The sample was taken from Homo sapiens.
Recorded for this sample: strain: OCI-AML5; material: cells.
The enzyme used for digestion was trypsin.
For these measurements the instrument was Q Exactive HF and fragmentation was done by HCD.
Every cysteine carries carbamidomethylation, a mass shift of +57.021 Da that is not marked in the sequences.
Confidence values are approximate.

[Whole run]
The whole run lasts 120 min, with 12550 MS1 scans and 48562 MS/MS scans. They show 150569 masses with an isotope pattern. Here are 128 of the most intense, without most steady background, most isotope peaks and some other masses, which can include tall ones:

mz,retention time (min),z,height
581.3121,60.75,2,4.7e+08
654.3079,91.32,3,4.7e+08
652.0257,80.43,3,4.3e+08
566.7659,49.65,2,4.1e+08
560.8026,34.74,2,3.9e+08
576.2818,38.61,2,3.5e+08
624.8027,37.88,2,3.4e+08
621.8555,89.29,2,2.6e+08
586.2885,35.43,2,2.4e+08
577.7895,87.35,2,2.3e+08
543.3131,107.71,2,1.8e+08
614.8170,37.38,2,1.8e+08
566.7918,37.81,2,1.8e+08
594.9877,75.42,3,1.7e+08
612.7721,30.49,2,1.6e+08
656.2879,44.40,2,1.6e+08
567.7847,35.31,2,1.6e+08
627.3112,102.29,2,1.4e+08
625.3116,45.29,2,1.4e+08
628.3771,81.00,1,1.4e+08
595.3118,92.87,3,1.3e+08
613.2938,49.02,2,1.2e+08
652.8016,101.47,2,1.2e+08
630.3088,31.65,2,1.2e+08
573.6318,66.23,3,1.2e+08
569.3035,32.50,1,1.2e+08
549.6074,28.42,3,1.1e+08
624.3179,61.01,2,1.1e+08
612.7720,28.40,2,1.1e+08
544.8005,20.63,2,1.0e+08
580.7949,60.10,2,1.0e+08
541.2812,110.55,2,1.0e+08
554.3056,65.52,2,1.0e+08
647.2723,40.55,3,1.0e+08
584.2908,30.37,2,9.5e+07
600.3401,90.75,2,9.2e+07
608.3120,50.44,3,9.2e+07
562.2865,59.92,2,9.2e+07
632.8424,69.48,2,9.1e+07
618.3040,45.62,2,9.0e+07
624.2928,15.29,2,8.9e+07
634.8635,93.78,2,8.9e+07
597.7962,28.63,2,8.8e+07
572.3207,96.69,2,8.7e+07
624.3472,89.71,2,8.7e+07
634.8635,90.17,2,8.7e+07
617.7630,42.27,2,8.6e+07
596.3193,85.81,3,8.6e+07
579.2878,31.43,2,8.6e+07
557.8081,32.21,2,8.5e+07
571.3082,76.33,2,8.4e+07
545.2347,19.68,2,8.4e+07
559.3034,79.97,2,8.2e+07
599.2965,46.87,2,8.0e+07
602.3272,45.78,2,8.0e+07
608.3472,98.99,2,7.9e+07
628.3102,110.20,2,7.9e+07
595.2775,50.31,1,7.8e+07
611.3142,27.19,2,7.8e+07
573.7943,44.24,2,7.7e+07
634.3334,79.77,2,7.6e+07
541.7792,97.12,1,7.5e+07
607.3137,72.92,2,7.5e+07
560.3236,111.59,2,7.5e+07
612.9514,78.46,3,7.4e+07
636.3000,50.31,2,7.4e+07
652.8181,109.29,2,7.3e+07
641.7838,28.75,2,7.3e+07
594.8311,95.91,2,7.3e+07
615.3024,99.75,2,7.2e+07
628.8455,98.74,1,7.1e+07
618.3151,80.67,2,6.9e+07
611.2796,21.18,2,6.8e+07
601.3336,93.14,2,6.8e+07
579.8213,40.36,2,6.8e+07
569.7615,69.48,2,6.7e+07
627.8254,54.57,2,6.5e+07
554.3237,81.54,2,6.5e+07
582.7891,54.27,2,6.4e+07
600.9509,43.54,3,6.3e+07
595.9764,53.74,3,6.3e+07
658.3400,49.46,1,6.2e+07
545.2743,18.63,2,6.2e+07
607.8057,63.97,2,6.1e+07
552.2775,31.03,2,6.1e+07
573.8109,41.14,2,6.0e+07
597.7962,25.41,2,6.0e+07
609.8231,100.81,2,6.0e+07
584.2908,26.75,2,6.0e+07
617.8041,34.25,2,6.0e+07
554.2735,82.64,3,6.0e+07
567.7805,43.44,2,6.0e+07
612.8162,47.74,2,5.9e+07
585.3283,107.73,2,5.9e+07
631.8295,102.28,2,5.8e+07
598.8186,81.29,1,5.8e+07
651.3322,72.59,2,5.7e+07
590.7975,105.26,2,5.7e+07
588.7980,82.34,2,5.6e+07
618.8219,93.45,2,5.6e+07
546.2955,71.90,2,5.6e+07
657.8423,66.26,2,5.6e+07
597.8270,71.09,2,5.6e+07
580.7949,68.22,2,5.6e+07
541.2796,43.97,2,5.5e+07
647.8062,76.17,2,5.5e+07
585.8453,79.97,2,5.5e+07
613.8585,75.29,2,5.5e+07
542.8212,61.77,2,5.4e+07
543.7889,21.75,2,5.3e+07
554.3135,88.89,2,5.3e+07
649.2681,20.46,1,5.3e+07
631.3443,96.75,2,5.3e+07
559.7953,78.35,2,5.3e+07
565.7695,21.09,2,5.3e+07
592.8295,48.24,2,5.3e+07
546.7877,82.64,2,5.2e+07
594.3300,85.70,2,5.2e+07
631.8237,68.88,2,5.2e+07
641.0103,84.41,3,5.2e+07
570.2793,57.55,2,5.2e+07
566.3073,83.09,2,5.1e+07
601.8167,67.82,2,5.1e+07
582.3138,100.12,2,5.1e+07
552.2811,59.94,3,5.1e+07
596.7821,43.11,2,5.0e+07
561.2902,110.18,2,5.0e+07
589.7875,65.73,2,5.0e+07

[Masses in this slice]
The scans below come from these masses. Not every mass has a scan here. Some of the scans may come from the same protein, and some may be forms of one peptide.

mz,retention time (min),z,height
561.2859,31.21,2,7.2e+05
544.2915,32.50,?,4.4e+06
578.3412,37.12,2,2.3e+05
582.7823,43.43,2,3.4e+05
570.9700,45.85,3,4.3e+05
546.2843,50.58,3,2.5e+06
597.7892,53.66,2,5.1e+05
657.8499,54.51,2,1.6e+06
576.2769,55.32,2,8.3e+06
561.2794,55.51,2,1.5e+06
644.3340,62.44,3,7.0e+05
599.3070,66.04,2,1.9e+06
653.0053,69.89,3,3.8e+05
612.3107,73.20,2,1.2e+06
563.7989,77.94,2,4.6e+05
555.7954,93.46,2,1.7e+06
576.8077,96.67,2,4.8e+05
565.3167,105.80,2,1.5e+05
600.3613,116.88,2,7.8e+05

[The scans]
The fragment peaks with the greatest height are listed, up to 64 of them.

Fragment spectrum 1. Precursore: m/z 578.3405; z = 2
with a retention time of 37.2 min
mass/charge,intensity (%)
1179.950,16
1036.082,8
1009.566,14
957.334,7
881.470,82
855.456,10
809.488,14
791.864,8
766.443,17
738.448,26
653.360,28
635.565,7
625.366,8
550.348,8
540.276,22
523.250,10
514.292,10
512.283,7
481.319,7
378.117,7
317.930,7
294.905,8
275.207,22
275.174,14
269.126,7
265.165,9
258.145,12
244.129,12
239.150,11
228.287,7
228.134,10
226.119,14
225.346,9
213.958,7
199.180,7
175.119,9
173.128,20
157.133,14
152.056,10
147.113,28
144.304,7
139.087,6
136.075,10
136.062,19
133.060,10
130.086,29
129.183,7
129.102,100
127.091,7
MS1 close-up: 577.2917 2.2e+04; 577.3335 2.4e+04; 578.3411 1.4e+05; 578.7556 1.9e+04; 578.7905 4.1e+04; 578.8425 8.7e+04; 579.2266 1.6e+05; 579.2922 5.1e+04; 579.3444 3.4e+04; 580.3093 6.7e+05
Possible peptides:
1) (+26.02)-VREELIDKK (moderate)
Assignments:
| m/z | ion |
|---|---|
| 129.102 | y1-H2O |
| 881.470 | b7 |
| 130.086 | y1-NH3 |
| 147.113 | y1 |
| 653.360 | b5 |
| 738.448 | a6 |
| 540.276 | b4 |
| 275.207 | y2 |
| 766.443 | b6 |
| 1009.566 | b8 |
| 523.250 | b4-NH3 |
| 265.165 | b2-NH3 |
| 625.366 | a5 |
| 512.283 | a4 |

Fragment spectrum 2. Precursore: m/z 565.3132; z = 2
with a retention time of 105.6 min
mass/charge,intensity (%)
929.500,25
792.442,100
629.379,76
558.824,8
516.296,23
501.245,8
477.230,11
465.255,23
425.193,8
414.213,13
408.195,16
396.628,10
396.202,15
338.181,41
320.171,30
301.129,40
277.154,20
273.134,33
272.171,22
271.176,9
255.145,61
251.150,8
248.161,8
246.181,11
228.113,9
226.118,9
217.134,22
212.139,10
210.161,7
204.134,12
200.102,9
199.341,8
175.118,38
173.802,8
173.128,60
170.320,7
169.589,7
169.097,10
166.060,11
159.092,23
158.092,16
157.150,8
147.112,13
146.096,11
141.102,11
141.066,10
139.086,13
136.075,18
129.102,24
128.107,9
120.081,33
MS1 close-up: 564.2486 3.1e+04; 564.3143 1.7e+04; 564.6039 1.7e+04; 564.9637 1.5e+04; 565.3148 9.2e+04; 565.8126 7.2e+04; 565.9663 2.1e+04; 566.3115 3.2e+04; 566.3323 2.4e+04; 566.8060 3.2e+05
Possible peptides:
1) SIHYLMLPR (very high)
Assignments:
| m/z | ion |
|---|---|
| 792.442 | y6 |
| 629.379 | y5 |
| 255.145 | y2-NH3 |
| 173.128 | a2 |
| 338.181 | b3 |
| 301.129 | int(HY) |
| 175.118 | y1 |
| 273.134 | int(HY-CO) |
| 320.171 | b3-H2O |
| 929.500 | y7 |
| 465.255 | y7++ |
| 516.296 | y4 |
| 272.171 | y2 |
| 277.154 | int(YL) |
| 136.075 | Y immonium |
| 158.092 | y1-NH3 |
| 408.195 | int(YLM) |
| 414.213 | int(IHY) |
| 501.245 | b4 |
| 251.150 | int(IH) |

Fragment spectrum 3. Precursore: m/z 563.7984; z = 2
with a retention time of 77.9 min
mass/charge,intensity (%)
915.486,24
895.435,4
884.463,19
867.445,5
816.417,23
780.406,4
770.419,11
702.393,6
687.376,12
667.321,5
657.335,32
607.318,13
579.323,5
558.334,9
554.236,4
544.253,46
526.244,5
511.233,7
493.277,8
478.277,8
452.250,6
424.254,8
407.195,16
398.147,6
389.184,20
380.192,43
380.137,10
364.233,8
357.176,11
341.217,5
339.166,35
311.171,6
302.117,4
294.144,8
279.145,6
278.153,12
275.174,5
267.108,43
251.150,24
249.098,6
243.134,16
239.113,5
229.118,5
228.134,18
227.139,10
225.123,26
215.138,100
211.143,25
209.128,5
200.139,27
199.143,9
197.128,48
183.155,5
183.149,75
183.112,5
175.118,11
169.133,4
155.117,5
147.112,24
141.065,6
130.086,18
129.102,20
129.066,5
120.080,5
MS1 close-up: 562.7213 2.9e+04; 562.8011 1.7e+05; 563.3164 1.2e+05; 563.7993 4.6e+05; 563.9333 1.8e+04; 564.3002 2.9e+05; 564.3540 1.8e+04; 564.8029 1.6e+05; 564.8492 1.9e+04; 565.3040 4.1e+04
Possible peptides:
1) ELNILHEMK (very high)
Assignments:
| m/z | ion |
|---|---|
| 215.138 | a2 |
| 544.253 | y4 |
| 380.192 | int(LHE) |
| 267.108 | int(HE) |
| 339.166 | b3-H2O |
| 657.335 | y5 |
| 200.139 | int(LN-CO) |
| 225.123 | b2-H2O |
| 147.112 | y1 |
| 251.150 | int(LH) |
| 389.184 | y3-H2O |
| 129.102 | y1-H2O |
| 884.463 | y7 |
| 228.134 | int(LN) |
| 130.086 | y1-NH3 |
| 407.195 | y3 |
| 243.134 | b2 |
| 278.153 | y2 |
| 357.176 | b3 |
| 770.419 | y6 |
| 380.137 | int(HEM-H2O) |
| 493.277 | int(ILHE) |
| 478.277 | int(NILH) |
| 364.233 | int(ILH) |
| 511.233 | int(LHEM) |
| 702.393 | b6-H2O |
| 249.098 | int(HE-H2O) |
| 398.147 | int(HEM) |
| 452.250 | b4-H2O |
| 526.244 | y4-H2O |
| 341.217 | int(LNI) |
| 239.113 | int(HE-CO) |

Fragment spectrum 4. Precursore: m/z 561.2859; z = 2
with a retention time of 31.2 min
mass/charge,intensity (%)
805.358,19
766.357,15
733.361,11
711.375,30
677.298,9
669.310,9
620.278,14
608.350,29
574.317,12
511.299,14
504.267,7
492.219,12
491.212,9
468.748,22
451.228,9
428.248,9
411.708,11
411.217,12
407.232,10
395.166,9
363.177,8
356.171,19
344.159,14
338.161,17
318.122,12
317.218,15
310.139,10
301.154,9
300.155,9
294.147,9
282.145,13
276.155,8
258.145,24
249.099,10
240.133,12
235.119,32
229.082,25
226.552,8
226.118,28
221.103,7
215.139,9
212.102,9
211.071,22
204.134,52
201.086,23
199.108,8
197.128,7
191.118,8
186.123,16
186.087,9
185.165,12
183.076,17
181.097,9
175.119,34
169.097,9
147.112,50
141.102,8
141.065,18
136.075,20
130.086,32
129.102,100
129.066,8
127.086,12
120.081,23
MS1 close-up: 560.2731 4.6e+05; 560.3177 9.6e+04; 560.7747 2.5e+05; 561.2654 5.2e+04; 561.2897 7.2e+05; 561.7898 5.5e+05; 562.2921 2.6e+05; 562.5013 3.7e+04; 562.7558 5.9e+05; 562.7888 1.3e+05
Possible peptides:
1) GGAPQHEQIGK (high)
Assignments:
| m/z | ion |
|---|---|
| 129.102 | y1-H2O |
| 204.134 | y2 |
| 147.112 | y1 |
| 130.086 | y1-NH3 |
| 711.375 | y6 |
| 226.118 | int(GAP) |
| 468.748 | y8++ |
| 805.358 | b8 |
| 186.123 | y2-H2O |
| 317.218 | y3 |
| 620.278 | int(PQHEQ) |
| 574.317 | y5 |
| 492.219 | int(PQHE) |
| 411.217 | y7-H2O++ |
| 411.708 | y7-NH3++ |
| 733.361 | int(PQHEQI) |
| 428.248 | y4-NH3 |
| 677.298 | b7 |
| 395.166 | int(QHE) |
| 186.087 | b3 |
| 363.177 | int(PQH) |
| 504.267 | y9++ |

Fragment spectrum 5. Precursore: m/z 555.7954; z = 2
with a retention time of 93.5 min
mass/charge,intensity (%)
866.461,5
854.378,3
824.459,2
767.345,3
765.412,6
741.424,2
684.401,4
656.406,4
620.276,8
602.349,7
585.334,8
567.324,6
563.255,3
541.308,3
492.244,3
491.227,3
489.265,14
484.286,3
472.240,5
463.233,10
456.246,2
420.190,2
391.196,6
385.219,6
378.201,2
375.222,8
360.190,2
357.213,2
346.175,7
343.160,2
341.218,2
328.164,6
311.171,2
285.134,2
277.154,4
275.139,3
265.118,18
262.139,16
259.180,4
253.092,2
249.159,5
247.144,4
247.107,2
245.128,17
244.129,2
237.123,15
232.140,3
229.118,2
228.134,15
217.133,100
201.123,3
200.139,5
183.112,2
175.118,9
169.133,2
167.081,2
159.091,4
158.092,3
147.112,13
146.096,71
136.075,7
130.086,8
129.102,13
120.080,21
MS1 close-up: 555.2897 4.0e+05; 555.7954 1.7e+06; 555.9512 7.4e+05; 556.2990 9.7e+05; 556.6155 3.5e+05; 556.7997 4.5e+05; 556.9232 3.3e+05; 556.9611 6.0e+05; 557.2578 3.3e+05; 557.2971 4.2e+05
Possible peptides:
1) (+26.02)-AFTYINLDK (high)
Assignments:
| m/z | ion |
|---|---|
| 217.133 | a2 |
| 120.080 | F immonium |
| 265.118 | int(TY) |
| 245.128 | b2 |
| 262.139 | y2 |
| 237.123 | int(TY-CO) |
| 228.134 | int(IN) |
| 489.265 | y4 |
| 129.102 | y1-H2O |
| 147.112 | y1 |
| 130.086 | y1-NH3 |
| 375.222 | y3 |
| 602.349 | y5 |
| 136.075 | Y immonium |
| 346.175 | b3 |
| 391.196 | int(YIN) |
| 328.164 | b3-H2O |
| 765.412 | y6 |
| 249.159 | int(YI-CO) |
| 200.139 | int(IN-CO) |
| 866.461 | y7 |
| 472.240 | y4-NH3 |
| 277.154 | int(YI) |
| 201.123 | int(LD-CO) |
| 491.227 | b4-H2O |
| 492.244 | int(TYIN) |
| 244.129 | y2-H2O |
| 378.201 | int(TYI) |
| 343.160 | int(NLD) |
| 229.118 | int(LD) |
| 357.213 | y3-H2O |
| 247.107 | int(TY-H2O) |
| 456.246 | int(INLD) |
| 341.218 | int(INL) |
| 360.190 | int(TYI-H2O) |

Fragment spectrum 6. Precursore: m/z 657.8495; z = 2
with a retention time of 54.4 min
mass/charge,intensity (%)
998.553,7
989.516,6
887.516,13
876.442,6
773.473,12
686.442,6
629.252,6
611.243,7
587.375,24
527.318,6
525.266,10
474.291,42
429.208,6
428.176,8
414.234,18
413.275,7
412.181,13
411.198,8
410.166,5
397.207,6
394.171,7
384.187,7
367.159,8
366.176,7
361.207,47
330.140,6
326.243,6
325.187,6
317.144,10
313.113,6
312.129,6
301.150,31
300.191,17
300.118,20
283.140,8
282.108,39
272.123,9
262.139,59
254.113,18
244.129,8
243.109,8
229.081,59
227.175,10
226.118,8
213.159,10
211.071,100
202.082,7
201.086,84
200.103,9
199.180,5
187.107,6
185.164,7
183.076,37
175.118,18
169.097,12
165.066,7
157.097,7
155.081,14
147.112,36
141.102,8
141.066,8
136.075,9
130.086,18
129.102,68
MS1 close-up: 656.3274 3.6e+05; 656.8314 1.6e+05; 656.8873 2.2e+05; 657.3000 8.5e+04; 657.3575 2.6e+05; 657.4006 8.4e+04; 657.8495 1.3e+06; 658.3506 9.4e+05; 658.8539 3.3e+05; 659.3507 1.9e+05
Possible peptides:
1) (+26.02)-DSAQNSVIIVDK (high)
Assignments:
| m/z | ion |
|---|---|
| 211.071 | b2-H2O |
| 201.086 | a2 |
| 129.102 | y1-H2O |
| 229.081 | b2 |
| 262.139 | y2 |
| 361.207 | y3 |
| 474.291 | y4 |
| 282.108 | b3-H2O |
| 147.112 | y1 |
| 301.150 | int(NSV) |
| 587.375 | y5 |
| 300.118 | b3 |
| 130.086 | y1-NH3 |
| 414.234 | int(NSVI) |
| 300.191 | int(SVI) |
| 887.516 | y8 |
| 773.473 | y7 |
| 169.097 | int(SV-H2O) |
| 213.159 | int(VI) |
| 227.175 | int(II) |
| 200.103 | int(AQ) |
| 272.123 | a3 |
| 428.176 | b4 |
| 244.129 | y2-H2O |
| 283.140 | int(NSV-H2O) |
| 243.109 | int(QN) |
| 185.164 | int(VI-CO) |
| 611.243 | b6-H2O |
| 413.275 | int(SVII) |
| 202.082 | int(NS) |
| 998.553 | y9-NH3 |
| 629.252 | b6 |
| 429.208 | int(QNSV) |
| 686.442 | y6 |
| 312.129 | int(QNS-H2O) |
| 326.243 | int(VII) |
| 187.107 | int(SV) |
| 330.140 | int(QNS) |
| 199.180 | int(II-CO) |
| 410.166 | b4-H2O |

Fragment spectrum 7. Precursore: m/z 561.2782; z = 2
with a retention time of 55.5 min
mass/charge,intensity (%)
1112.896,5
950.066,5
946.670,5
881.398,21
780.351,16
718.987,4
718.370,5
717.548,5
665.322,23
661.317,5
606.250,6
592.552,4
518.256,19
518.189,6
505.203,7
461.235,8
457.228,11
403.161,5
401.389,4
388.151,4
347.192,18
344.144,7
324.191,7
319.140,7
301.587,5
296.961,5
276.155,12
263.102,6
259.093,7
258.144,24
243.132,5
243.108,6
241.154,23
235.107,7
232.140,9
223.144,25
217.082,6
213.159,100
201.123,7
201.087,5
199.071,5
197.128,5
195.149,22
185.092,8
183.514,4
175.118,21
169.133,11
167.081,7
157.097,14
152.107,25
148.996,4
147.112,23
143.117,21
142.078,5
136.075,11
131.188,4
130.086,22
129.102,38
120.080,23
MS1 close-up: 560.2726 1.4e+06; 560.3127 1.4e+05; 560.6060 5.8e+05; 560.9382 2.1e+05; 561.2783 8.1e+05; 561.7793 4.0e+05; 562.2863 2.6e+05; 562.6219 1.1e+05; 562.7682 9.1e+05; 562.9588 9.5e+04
Possible peptides:
1) (+26.02)-LTTDFGNAEK (high)
Assignments:
| m/z | ion |
|---|---|
| 213.159 | a2 |
| 129.102 | y1-H2O |
| 223.144 | b2-H2O |
| 258.144 | y2-H2O |
| 147.112 | y1 |
| 665.322 | y6 |
| 120.080 | F immonium |
| 241.154 | b2 |
| 130.086 | y1-NH3 |
| 881.398 | y8 |
| 518.256 | y5 |
| 347.192 | y3 |
| 780.351 | y7 |
| 276.155 | y2 |
| 457.228 | b4 |
| 461.235 | y4 |
| 319.140 | int(FGN) |
| 235.107 | int(DF-CO) |
| 324.191 | b3-H2O |
| 243.108 | int(GNA) |
| 217.082 | int(TD) |
| 263.102 | int(DF) |
| 201.087 | int(AE) |
| 199.071 | int(TD-H2O) |
| 661.317 | b6 |

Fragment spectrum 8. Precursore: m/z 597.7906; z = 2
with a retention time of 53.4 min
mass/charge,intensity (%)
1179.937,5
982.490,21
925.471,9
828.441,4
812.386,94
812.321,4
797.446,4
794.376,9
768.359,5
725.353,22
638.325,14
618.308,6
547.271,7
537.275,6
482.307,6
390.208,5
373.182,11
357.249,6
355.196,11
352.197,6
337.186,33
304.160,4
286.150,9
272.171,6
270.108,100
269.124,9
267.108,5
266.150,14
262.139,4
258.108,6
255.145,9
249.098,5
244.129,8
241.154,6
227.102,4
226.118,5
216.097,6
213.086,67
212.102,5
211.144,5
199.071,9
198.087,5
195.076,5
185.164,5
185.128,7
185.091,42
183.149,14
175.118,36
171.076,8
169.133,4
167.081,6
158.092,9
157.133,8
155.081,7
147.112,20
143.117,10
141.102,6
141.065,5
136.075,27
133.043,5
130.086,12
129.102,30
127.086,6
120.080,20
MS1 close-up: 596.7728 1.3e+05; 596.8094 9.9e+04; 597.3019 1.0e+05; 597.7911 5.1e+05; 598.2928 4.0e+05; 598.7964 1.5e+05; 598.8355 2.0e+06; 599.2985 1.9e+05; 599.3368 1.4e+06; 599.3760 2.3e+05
Possible peptides:
1) (+26.02)-ADGISSTFSQR (high)
Assignments:
| m/z | ion |
|---|---|
| 270.108 | b3 |
| 812.386 | y7 |
| 213.086 | b2 |
| 185.091 | a2 |
| 175.118 | y1 |
| 725.353 | y6 |
| 982.490 | y9 |
| 120.080 | F immonium |
| 638.325 | y5 |
| 373.182 | y3-NH3 |
| 286.150 | y2-NH3 |
| 925.471 | y8 |
| 794.376 | y7-H2O |
| 158.092 | y1-NH3 |
| 216.097 | int(SQ) |
| 537.275 | y4 |
| 390.208 | y3 |
| 198.087 | int(SQ-H2O) |
| 195.076 | b2-H2O |

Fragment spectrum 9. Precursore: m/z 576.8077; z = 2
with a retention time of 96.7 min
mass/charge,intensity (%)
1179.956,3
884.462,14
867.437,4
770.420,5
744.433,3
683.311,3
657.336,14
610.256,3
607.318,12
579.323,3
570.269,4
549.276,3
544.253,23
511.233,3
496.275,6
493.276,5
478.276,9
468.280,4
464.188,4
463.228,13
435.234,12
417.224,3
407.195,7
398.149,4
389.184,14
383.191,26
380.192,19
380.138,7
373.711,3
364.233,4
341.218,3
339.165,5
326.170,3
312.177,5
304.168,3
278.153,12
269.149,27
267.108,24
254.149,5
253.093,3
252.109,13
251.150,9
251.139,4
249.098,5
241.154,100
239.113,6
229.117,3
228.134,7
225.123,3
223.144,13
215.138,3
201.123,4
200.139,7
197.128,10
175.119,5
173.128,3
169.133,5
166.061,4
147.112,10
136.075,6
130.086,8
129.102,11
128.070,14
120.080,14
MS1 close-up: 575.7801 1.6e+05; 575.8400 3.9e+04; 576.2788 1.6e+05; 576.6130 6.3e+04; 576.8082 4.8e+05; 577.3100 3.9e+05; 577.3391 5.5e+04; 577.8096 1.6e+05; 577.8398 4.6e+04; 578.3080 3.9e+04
Compared with scan 3, this peptide measures about 26.02 Da heavier. The peaks in common include that scan's y1, y2, y3, y4, y5, y6 and y7. Moved by the same mass: that scan's b2 to 269.149, b3 to 383.191.
Possible peptides:
1) (+26.02)-ELNILHEMK (high)
Assignments:
| m/z | ion |
|---|---|
| 241.154 | a2 |
| 269.149 | b2 |
| 383.191 | b3 |
| 267.108 | int(HE) |
| 544.253 | y4 |
| 380.192 | int(LHE) |
| 657.336 | y5 |
| 884.462 | y7 |
| 389.184 | y3-H2O |
| 128.070 | a1 |
| 278.153 | y2 |
| 129.102 | y1-H2O |
| 147.112 | y1 |
| 251.150 | int(LH) |
| 478.276 | int(NILH) |
| 130.086 | y1-NH3 |
| 407.195 | y3 |
| 380.138 | int(HEM-H2O) |
| 228.134 | int(LN) |
| 200.139 | int(LN-CO) |
| 239.113 | int(HE-CO) |
| 496.275 | b4 |
| 770.420 | y6 |
| 249.098 | int(HE-H2O) |
| 493.276 | int(ILHE) |
| 364.233 | int(ILH) |
| 398.149 | int(HEM) |
| 251.139 | b2-H2O |
| 867.437 | y7-NH3 |
| 468.280 | a4 |
| 373.711 | b6++ |
| 341.218 | int(LNI) |
| 511.233 | int(LHEM) |

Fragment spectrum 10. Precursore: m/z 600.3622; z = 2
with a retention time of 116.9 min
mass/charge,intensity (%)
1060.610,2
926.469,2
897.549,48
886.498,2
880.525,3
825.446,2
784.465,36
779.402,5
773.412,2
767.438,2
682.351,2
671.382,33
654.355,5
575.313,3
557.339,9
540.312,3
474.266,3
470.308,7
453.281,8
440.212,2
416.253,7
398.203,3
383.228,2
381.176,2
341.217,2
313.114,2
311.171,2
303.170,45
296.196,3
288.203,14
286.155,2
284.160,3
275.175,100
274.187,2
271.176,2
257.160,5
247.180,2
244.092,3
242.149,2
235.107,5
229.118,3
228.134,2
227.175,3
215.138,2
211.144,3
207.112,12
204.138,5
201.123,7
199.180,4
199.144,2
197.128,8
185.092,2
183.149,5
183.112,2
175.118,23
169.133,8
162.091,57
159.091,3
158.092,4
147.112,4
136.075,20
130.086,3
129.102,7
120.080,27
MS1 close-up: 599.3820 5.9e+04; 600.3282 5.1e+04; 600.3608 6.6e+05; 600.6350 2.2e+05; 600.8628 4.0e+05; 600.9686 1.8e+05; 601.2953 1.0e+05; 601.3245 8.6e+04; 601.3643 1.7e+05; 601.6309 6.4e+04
Possible peptides:
1) (+26.02)-LYLINSPVVR (high)
Assignments:
| m/z | ion |
|---|---|
| 275.175 | a2 |
| 897.549 | y8 |
| 303.170 | b2 |
| 784.465 | y7 |
| 671.382 | y6 |
| 175.118 | y1 |
| 136.075 | Y immonium |
| 557.339 | y5 |
| 453.281 | y4-NH3 |
| 197.128 | int(PV) |
| 169.133 | int(PV-CO) |
| 416.253 | b3 |
| 470.308 | y4 |
| 654.355 | y6-NH3 |
| 257.160 | y2-NH3 |
| 199.180 | int(LI-CO) |
| 158.092 | y1-NH3 |
| 296.196 | int(PVV) |
| 540.312 | y5-NH3 |
| 880.525 | y8-NH3 |
| 284.160 | int(SPV) |
| 227.175 | int(LI) |
| 398.203 | int(NSPV) |
| 185.092 | int(SP) |
| 341.217 | int(LIN) |
| 274.187 | y2 |
| 199.144 | int(VV) |
| 1060.610 | y9 |
| 228.134 | int(IN) |
| 383.228 | int(SPVV) |
| 767.438 | y7-NH3 |

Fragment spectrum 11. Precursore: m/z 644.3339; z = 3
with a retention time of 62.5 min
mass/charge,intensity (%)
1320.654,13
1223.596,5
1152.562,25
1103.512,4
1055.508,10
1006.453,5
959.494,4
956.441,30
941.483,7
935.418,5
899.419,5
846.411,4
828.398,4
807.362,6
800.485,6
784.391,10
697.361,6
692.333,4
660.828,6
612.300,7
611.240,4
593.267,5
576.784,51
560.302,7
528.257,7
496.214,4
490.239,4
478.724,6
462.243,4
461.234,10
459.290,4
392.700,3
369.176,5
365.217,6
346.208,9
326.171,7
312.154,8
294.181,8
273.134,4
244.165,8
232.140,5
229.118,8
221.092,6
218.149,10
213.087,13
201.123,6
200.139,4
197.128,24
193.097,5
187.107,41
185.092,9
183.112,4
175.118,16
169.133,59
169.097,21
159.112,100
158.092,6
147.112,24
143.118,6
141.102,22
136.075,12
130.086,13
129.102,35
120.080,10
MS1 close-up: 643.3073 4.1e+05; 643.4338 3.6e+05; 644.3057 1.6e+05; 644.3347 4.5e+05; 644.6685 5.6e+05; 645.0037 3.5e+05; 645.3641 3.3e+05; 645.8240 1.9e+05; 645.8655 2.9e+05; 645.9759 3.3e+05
Possible peptides:
1) SVIDPVPAPVGDSHVDGAAK (very high)
Assignments:
| m/z | ion |
|---|---|
| 159.112 | a2 |
| 169.133 | int(PV-CO) |
| 576.784 | y12++ |
| 187.107 | b2 |
| 129.102 | y1-H2O |
| 956.441 | y10 |
| 1152.562 | y12 |
| 147.112 | y1 |
| 197.128 | int(PV) |
| 169.097 | b2-H2O |
| 1320.654 | y14 |
| 213.087 | int(DP) |
| 130.086 | y1-NH3 |
| 218.149 | y2 |
| 784.391 | y8 |
| 461.234 | y5 |
| 1055.508 | y11 |
| 185.092 | int(DP-CO) |
| 346.208 | y4 |
| 312.154 | int(DPV) |
| 294.181 | int(PVP) |
| 229.118 | int(ID) |
| 560.302 | y6 |
| 528.257 | y11++ |
| 326.171 | int(IDP) |
| 612.300 | y13++ |
| 201.123 | y2-NH3 |
| 478.724 | y10++ |
| 660.828 | y14++ |
| 697.361 | y7 |
| 365.217 | int(PVPA) |
| 369.176 | int(PVGD) |
| 1223.596 | y13 |
| 899.419 | y9 |
| 593.267 | int(PVGDSH) |
| 200.139 | y2-H2O |
| 392.700 | y8++ |

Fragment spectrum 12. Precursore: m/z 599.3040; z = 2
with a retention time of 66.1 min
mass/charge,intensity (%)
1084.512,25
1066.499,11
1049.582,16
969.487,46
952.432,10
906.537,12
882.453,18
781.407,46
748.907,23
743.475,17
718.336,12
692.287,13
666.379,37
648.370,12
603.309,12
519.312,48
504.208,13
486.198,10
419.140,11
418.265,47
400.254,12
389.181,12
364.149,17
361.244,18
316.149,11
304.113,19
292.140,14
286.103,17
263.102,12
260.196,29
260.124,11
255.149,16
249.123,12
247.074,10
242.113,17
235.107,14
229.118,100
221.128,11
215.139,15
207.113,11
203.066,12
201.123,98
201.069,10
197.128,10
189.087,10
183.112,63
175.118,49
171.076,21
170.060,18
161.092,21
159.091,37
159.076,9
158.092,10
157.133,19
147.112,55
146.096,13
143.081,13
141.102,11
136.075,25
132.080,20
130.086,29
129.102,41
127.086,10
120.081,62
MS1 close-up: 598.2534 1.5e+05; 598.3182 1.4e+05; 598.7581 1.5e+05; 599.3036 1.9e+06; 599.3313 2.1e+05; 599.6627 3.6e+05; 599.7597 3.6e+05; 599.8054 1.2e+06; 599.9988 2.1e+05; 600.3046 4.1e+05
Possible peptides:
1) LDSTDFTGTIK (very high)
Assignments:
| m/z | ion |
|---|---|
| 229.118 | b2 |
| 201.123 | a2 |
| 120.081 | F immonium |
| 147.112 | y1 |
| 519.312 | y5 |
| 418.265 | y4 |
| 781.407 | y7 |
| 969.487 | y9 |
| 129.102 | y1-H2O |
| 666.379 | y6 |
| 260.196 | y2 |
| 130.086 | y1-NH3 |
| 1084.512 | y10 |
| 171.076 | int(ST-H2O) |
| 161.092 | int(ST-CO) |
| 304.113 | int(DST) |
| 882.453 | y8 |
| 361.244 | y3 |
| 286.103 | int(DST-H2O) |
| 242.113 | int(TGT-H2O) |
| 364.149 | int(TDF) |
| 215.139 | int(TI) |
| 235.107 | int(DF-CO) |
| 263.102 | int(DF) |
| 203.066 | int(DS) |
| 400.254 | y4-H2O |
| 249.123 | int(FT) |
| 648.370 | y6-H2O |
| 419.140 | int(DSTD) |
| 221.128 | int(FT-CO) |
| 260.124 | int(TGT) |
| 316.149 | b3 |
| 1066.499 | y10-H2O |
| 197.128 | int(TI-H2O) |
| 189.087 | int(ST) |
| 159.076 | int(TG) |

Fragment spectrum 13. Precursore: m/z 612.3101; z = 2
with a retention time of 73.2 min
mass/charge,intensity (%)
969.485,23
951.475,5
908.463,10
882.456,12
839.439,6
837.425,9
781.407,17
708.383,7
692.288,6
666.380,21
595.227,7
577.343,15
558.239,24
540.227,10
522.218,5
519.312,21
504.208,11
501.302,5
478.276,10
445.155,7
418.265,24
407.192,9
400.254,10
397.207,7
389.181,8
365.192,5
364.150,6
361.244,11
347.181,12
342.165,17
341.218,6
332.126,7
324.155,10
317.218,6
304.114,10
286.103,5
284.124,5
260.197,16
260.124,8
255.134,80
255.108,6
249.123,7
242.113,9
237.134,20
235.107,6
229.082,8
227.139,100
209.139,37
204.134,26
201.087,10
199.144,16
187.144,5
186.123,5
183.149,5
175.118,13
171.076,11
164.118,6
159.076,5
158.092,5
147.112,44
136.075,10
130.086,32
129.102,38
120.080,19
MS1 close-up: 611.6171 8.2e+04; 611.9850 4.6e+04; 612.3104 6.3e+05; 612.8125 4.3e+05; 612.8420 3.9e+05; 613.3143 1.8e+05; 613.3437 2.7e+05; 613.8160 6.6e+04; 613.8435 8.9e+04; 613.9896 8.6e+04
Compared with scan 12, the neutral mass is about 26.01 Da heavier. Shared peaks include scan 12's y2, y3, y4, y5, y6, y7, y8 and y9. Shifted by that mass: scan 12's b2 to 255.134, b3 to 342.165.
Possible peptides:
1) (+26.02)-LDSTDFTGTIK (high)
Assignments:
| m/z | ion |
|---|---|
| 227.139 | a2 |
| 255.134 | b2 |
| 147.112 | y1 |
| 129.102 | y1-H2O |
| 130.086 | y1-NH3 |
| 418.265 | y4 |
| 558.239 | b5 |
| 969.485 | y9 |
| 666.380 | y6 |
| 519.312 | y5 |
| 120.080 | F immonium |
| 342.165 | b3 |
| 781.407 | y7 |
| 260.197 | y2 |
| 882.456 | y8 |
| 361.244 | y3 |
| 400.254 | y4-H2O |
| 540.227 | b5-H2O |
| 324.155 | b3-H2O |
| 304.114 | int(DST) |
| 242.113 | int(TGT-H2O) |
| 407.192 | int(FTGT) |
| 260.124 | int(TGT) |
| 249.123 | int(FT) |
| 364.150 | int(TDF) |
| 501.302 | y5-H2O |
| 951.475 | y9-H2O |
| 159.076 | int(TG) |
| 286.103 | int(DST-H2O) |

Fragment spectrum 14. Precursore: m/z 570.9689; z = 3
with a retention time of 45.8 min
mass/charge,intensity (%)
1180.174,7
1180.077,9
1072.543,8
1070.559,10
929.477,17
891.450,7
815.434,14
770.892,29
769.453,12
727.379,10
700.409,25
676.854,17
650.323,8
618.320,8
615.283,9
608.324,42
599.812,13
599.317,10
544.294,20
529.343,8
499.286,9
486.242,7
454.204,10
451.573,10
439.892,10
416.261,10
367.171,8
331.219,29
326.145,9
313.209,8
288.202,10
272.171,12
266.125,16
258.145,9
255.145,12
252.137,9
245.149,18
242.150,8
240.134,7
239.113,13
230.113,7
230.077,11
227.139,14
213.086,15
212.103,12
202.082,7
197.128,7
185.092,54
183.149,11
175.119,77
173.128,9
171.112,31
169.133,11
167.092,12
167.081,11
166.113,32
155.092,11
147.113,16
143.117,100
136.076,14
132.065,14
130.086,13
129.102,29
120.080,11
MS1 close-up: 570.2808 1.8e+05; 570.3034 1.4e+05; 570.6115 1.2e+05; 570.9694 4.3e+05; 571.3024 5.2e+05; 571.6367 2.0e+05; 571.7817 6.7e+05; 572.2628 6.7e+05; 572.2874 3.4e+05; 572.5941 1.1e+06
Possible peptides:
1) AVSTHQITQLEGDRR (very high)
Assignments:
| m/z | ion |
|---|---|
| 143.117 | a2 |
| 175.119 | y1 |
| 608.324 | y10++ |
| 166.113 | y2++ |
| 171.112 | b2 |
| 770.892 | y13++ |
| 331.219 | y2 |
| 544.294 | y9++ |
| 676.854 | y11++ |
| 266.125 | int(HQ) |
| 599.812 | y10-NH3++ |
| 239.113 | int(TH) |
| 212.103 | int(TQ-H2O) |
| 454.204 | int(STHQ) |
| 599.317 | y10-H2O++ |
| 727.379 | y12++ |
| 1070.559 | y9-NH3 |
| 258.145 | b3 |
| 252.137 | y4++ |
| 326.145 | int(STH) |
| 615.283 | y5-NH3 |
| 367.171 | int(THQ) |
| 313.209 | y2-H2O |
| 242.150 | int(QI) |
| 230.113 | int(TQ) |
| 240.134 | b3-H2O |
| 486.242 | y4-NH3 |

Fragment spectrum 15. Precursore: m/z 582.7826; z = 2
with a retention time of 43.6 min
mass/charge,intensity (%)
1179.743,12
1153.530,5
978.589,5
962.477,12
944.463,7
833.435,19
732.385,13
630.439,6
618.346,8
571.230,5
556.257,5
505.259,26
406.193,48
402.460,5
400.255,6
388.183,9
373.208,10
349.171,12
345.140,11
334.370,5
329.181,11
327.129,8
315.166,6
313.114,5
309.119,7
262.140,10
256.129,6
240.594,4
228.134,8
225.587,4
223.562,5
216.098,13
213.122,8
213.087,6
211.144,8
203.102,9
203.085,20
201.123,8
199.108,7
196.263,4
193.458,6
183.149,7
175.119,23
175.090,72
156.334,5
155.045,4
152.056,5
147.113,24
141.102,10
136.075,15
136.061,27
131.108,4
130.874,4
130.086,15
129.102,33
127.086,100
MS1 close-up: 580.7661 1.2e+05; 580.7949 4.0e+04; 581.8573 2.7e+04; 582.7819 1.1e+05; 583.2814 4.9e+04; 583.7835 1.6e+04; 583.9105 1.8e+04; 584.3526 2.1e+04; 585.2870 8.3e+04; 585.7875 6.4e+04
Possible peptides:
1) AMETNLVGSDK (very high)
Assignments:
| m/z | ion |
|---|---|
| 175.090 | a2 |
| 406.193 | y4 |
| 129.102 | y1-H2O |
| 505.259 | y5 |
| 147.113 | y1 |
| 203.085 | b2 |
| 833.435 | y8 |
| 130.086 | y1-NH3 |
| 732.385 | y7 |
| 349.171 | y3 |
| 962.477 | y9 |
| 345.140 | int(ETN) |
| 329.181 | int(TNL) |
| 262.140 | y2 |
| 388.183 | y4-H2O |
| 618.346 | y6 |
| 327.129 | int(ETN-H2O) |
| 944.463 | y9-H2O |

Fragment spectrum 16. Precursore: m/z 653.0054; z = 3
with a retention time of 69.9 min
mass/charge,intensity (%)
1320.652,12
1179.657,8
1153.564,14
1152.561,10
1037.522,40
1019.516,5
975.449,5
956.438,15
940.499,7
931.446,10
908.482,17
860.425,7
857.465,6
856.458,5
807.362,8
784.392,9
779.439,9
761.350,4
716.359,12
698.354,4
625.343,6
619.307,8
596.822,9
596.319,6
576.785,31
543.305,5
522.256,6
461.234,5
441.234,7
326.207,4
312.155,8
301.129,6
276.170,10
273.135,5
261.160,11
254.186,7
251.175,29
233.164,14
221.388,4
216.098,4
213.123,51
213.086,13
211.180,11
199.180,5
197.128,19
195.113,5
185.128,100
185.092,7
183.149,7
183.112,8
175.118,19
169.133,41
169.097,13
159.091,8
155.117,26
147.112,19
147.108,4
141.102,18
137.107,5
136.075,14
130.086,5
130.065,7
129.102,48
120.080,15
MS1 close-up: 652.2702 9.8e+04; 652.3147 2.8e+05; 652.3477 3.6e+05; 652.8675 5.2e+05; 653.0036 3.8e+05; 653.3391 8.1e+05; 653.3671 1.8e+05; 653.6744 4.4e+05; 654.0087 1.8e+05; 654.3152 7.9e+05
Possible peptides:
1) (+26.02)-SVIDPVPAPVGDSHVDGAAK (low)
Assignments:
| m/z | ion |
|---|---|
| 185.128 | a2 |
| 213.123 | b2 |
| 129.102 | y1-H2O |
| 576.785 | y12++ |
| 147.112 | y1 |
| 956.438 | y10 |
| 1153.564 | y12 M+1 |
| 1320.652 | y14 |
| 1152.561 | y12 |
| 784.392 | y8 |
| 312.155 | int(DPV) |
| 441.234 | b4 |
| 130.086 | y1-NH3 |
| 461.234 | y5 |
| 195.113 | b2-H2O |
| 326.207 | b3 |

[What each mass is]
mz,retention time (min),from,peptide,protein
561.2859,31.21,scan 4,GGAPQHEQIGK,ITGA4
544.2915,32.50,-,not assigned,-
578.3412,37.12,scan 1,(+26.02)-VREELIDKK (uncertain),"IARS1, if the peptide is right"
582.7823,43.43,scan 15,AMETNLVGSDK,ITGA4
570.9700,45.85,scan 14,AVSTHQITQLEGDRR,STX8
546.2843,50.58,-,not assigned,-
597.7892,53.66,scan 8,(+26.02)-ADGISSTFSQR,ITGA4
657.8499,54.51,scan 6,(+26.02)-DSAQNSVIIVDK,TFRC
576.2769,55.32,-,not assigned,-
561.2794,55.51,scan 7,(+26.02)-LTTDFGNAEK,TFRC
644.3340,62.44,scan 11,SVIDPVPAPVGDSHVDGAAK,PAK2
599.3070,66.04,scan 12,LDSTDFTGTIK,TFRC
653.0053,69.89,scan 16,(+26.02)-SVIDPVPAPVGDSHVDGAAK (only a guess),"PAK2, if the peptide is right"
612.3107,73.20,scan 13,(+26.02)-LDSTDFTGTIK,TFRC
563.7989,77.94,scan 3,ELNILHEMK,ITGA4
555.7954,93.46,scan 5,(+26.02)-AFTYINLDK,TFRC
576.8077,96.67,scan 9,(+26.02)-ELNILHEMK,ITGA4
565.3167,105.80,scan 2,SIHYLMLPR,IARS1
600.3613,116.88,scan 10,(+26.02)-LYLINSPVVR,IARS1

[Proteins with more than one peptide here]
- Scans 2 and 10: 2 peptides of Isoleucine--tRNA ligase, cytoplasmic (IARS1, P41252). These scans cover residues 625-634 and 800-808 of its 1262 residues. Scan 1 may belong here too.
- Scans 3, 4, 8, 9 and 15: 4 peptides of Integrin alpha-4 (ITGA4, P13612). These scans cover residues 270-280, 290-298, 353-363 and 407-417 of its 1032 residues.
- Scans 5, 6, 7, 12 and 13: 4 peptides of Transferrin receptor protein 1 (TFRC, P02786). These scans cover residues 135-145, 194-205, 478-486 and 656-665 of its 760 residues.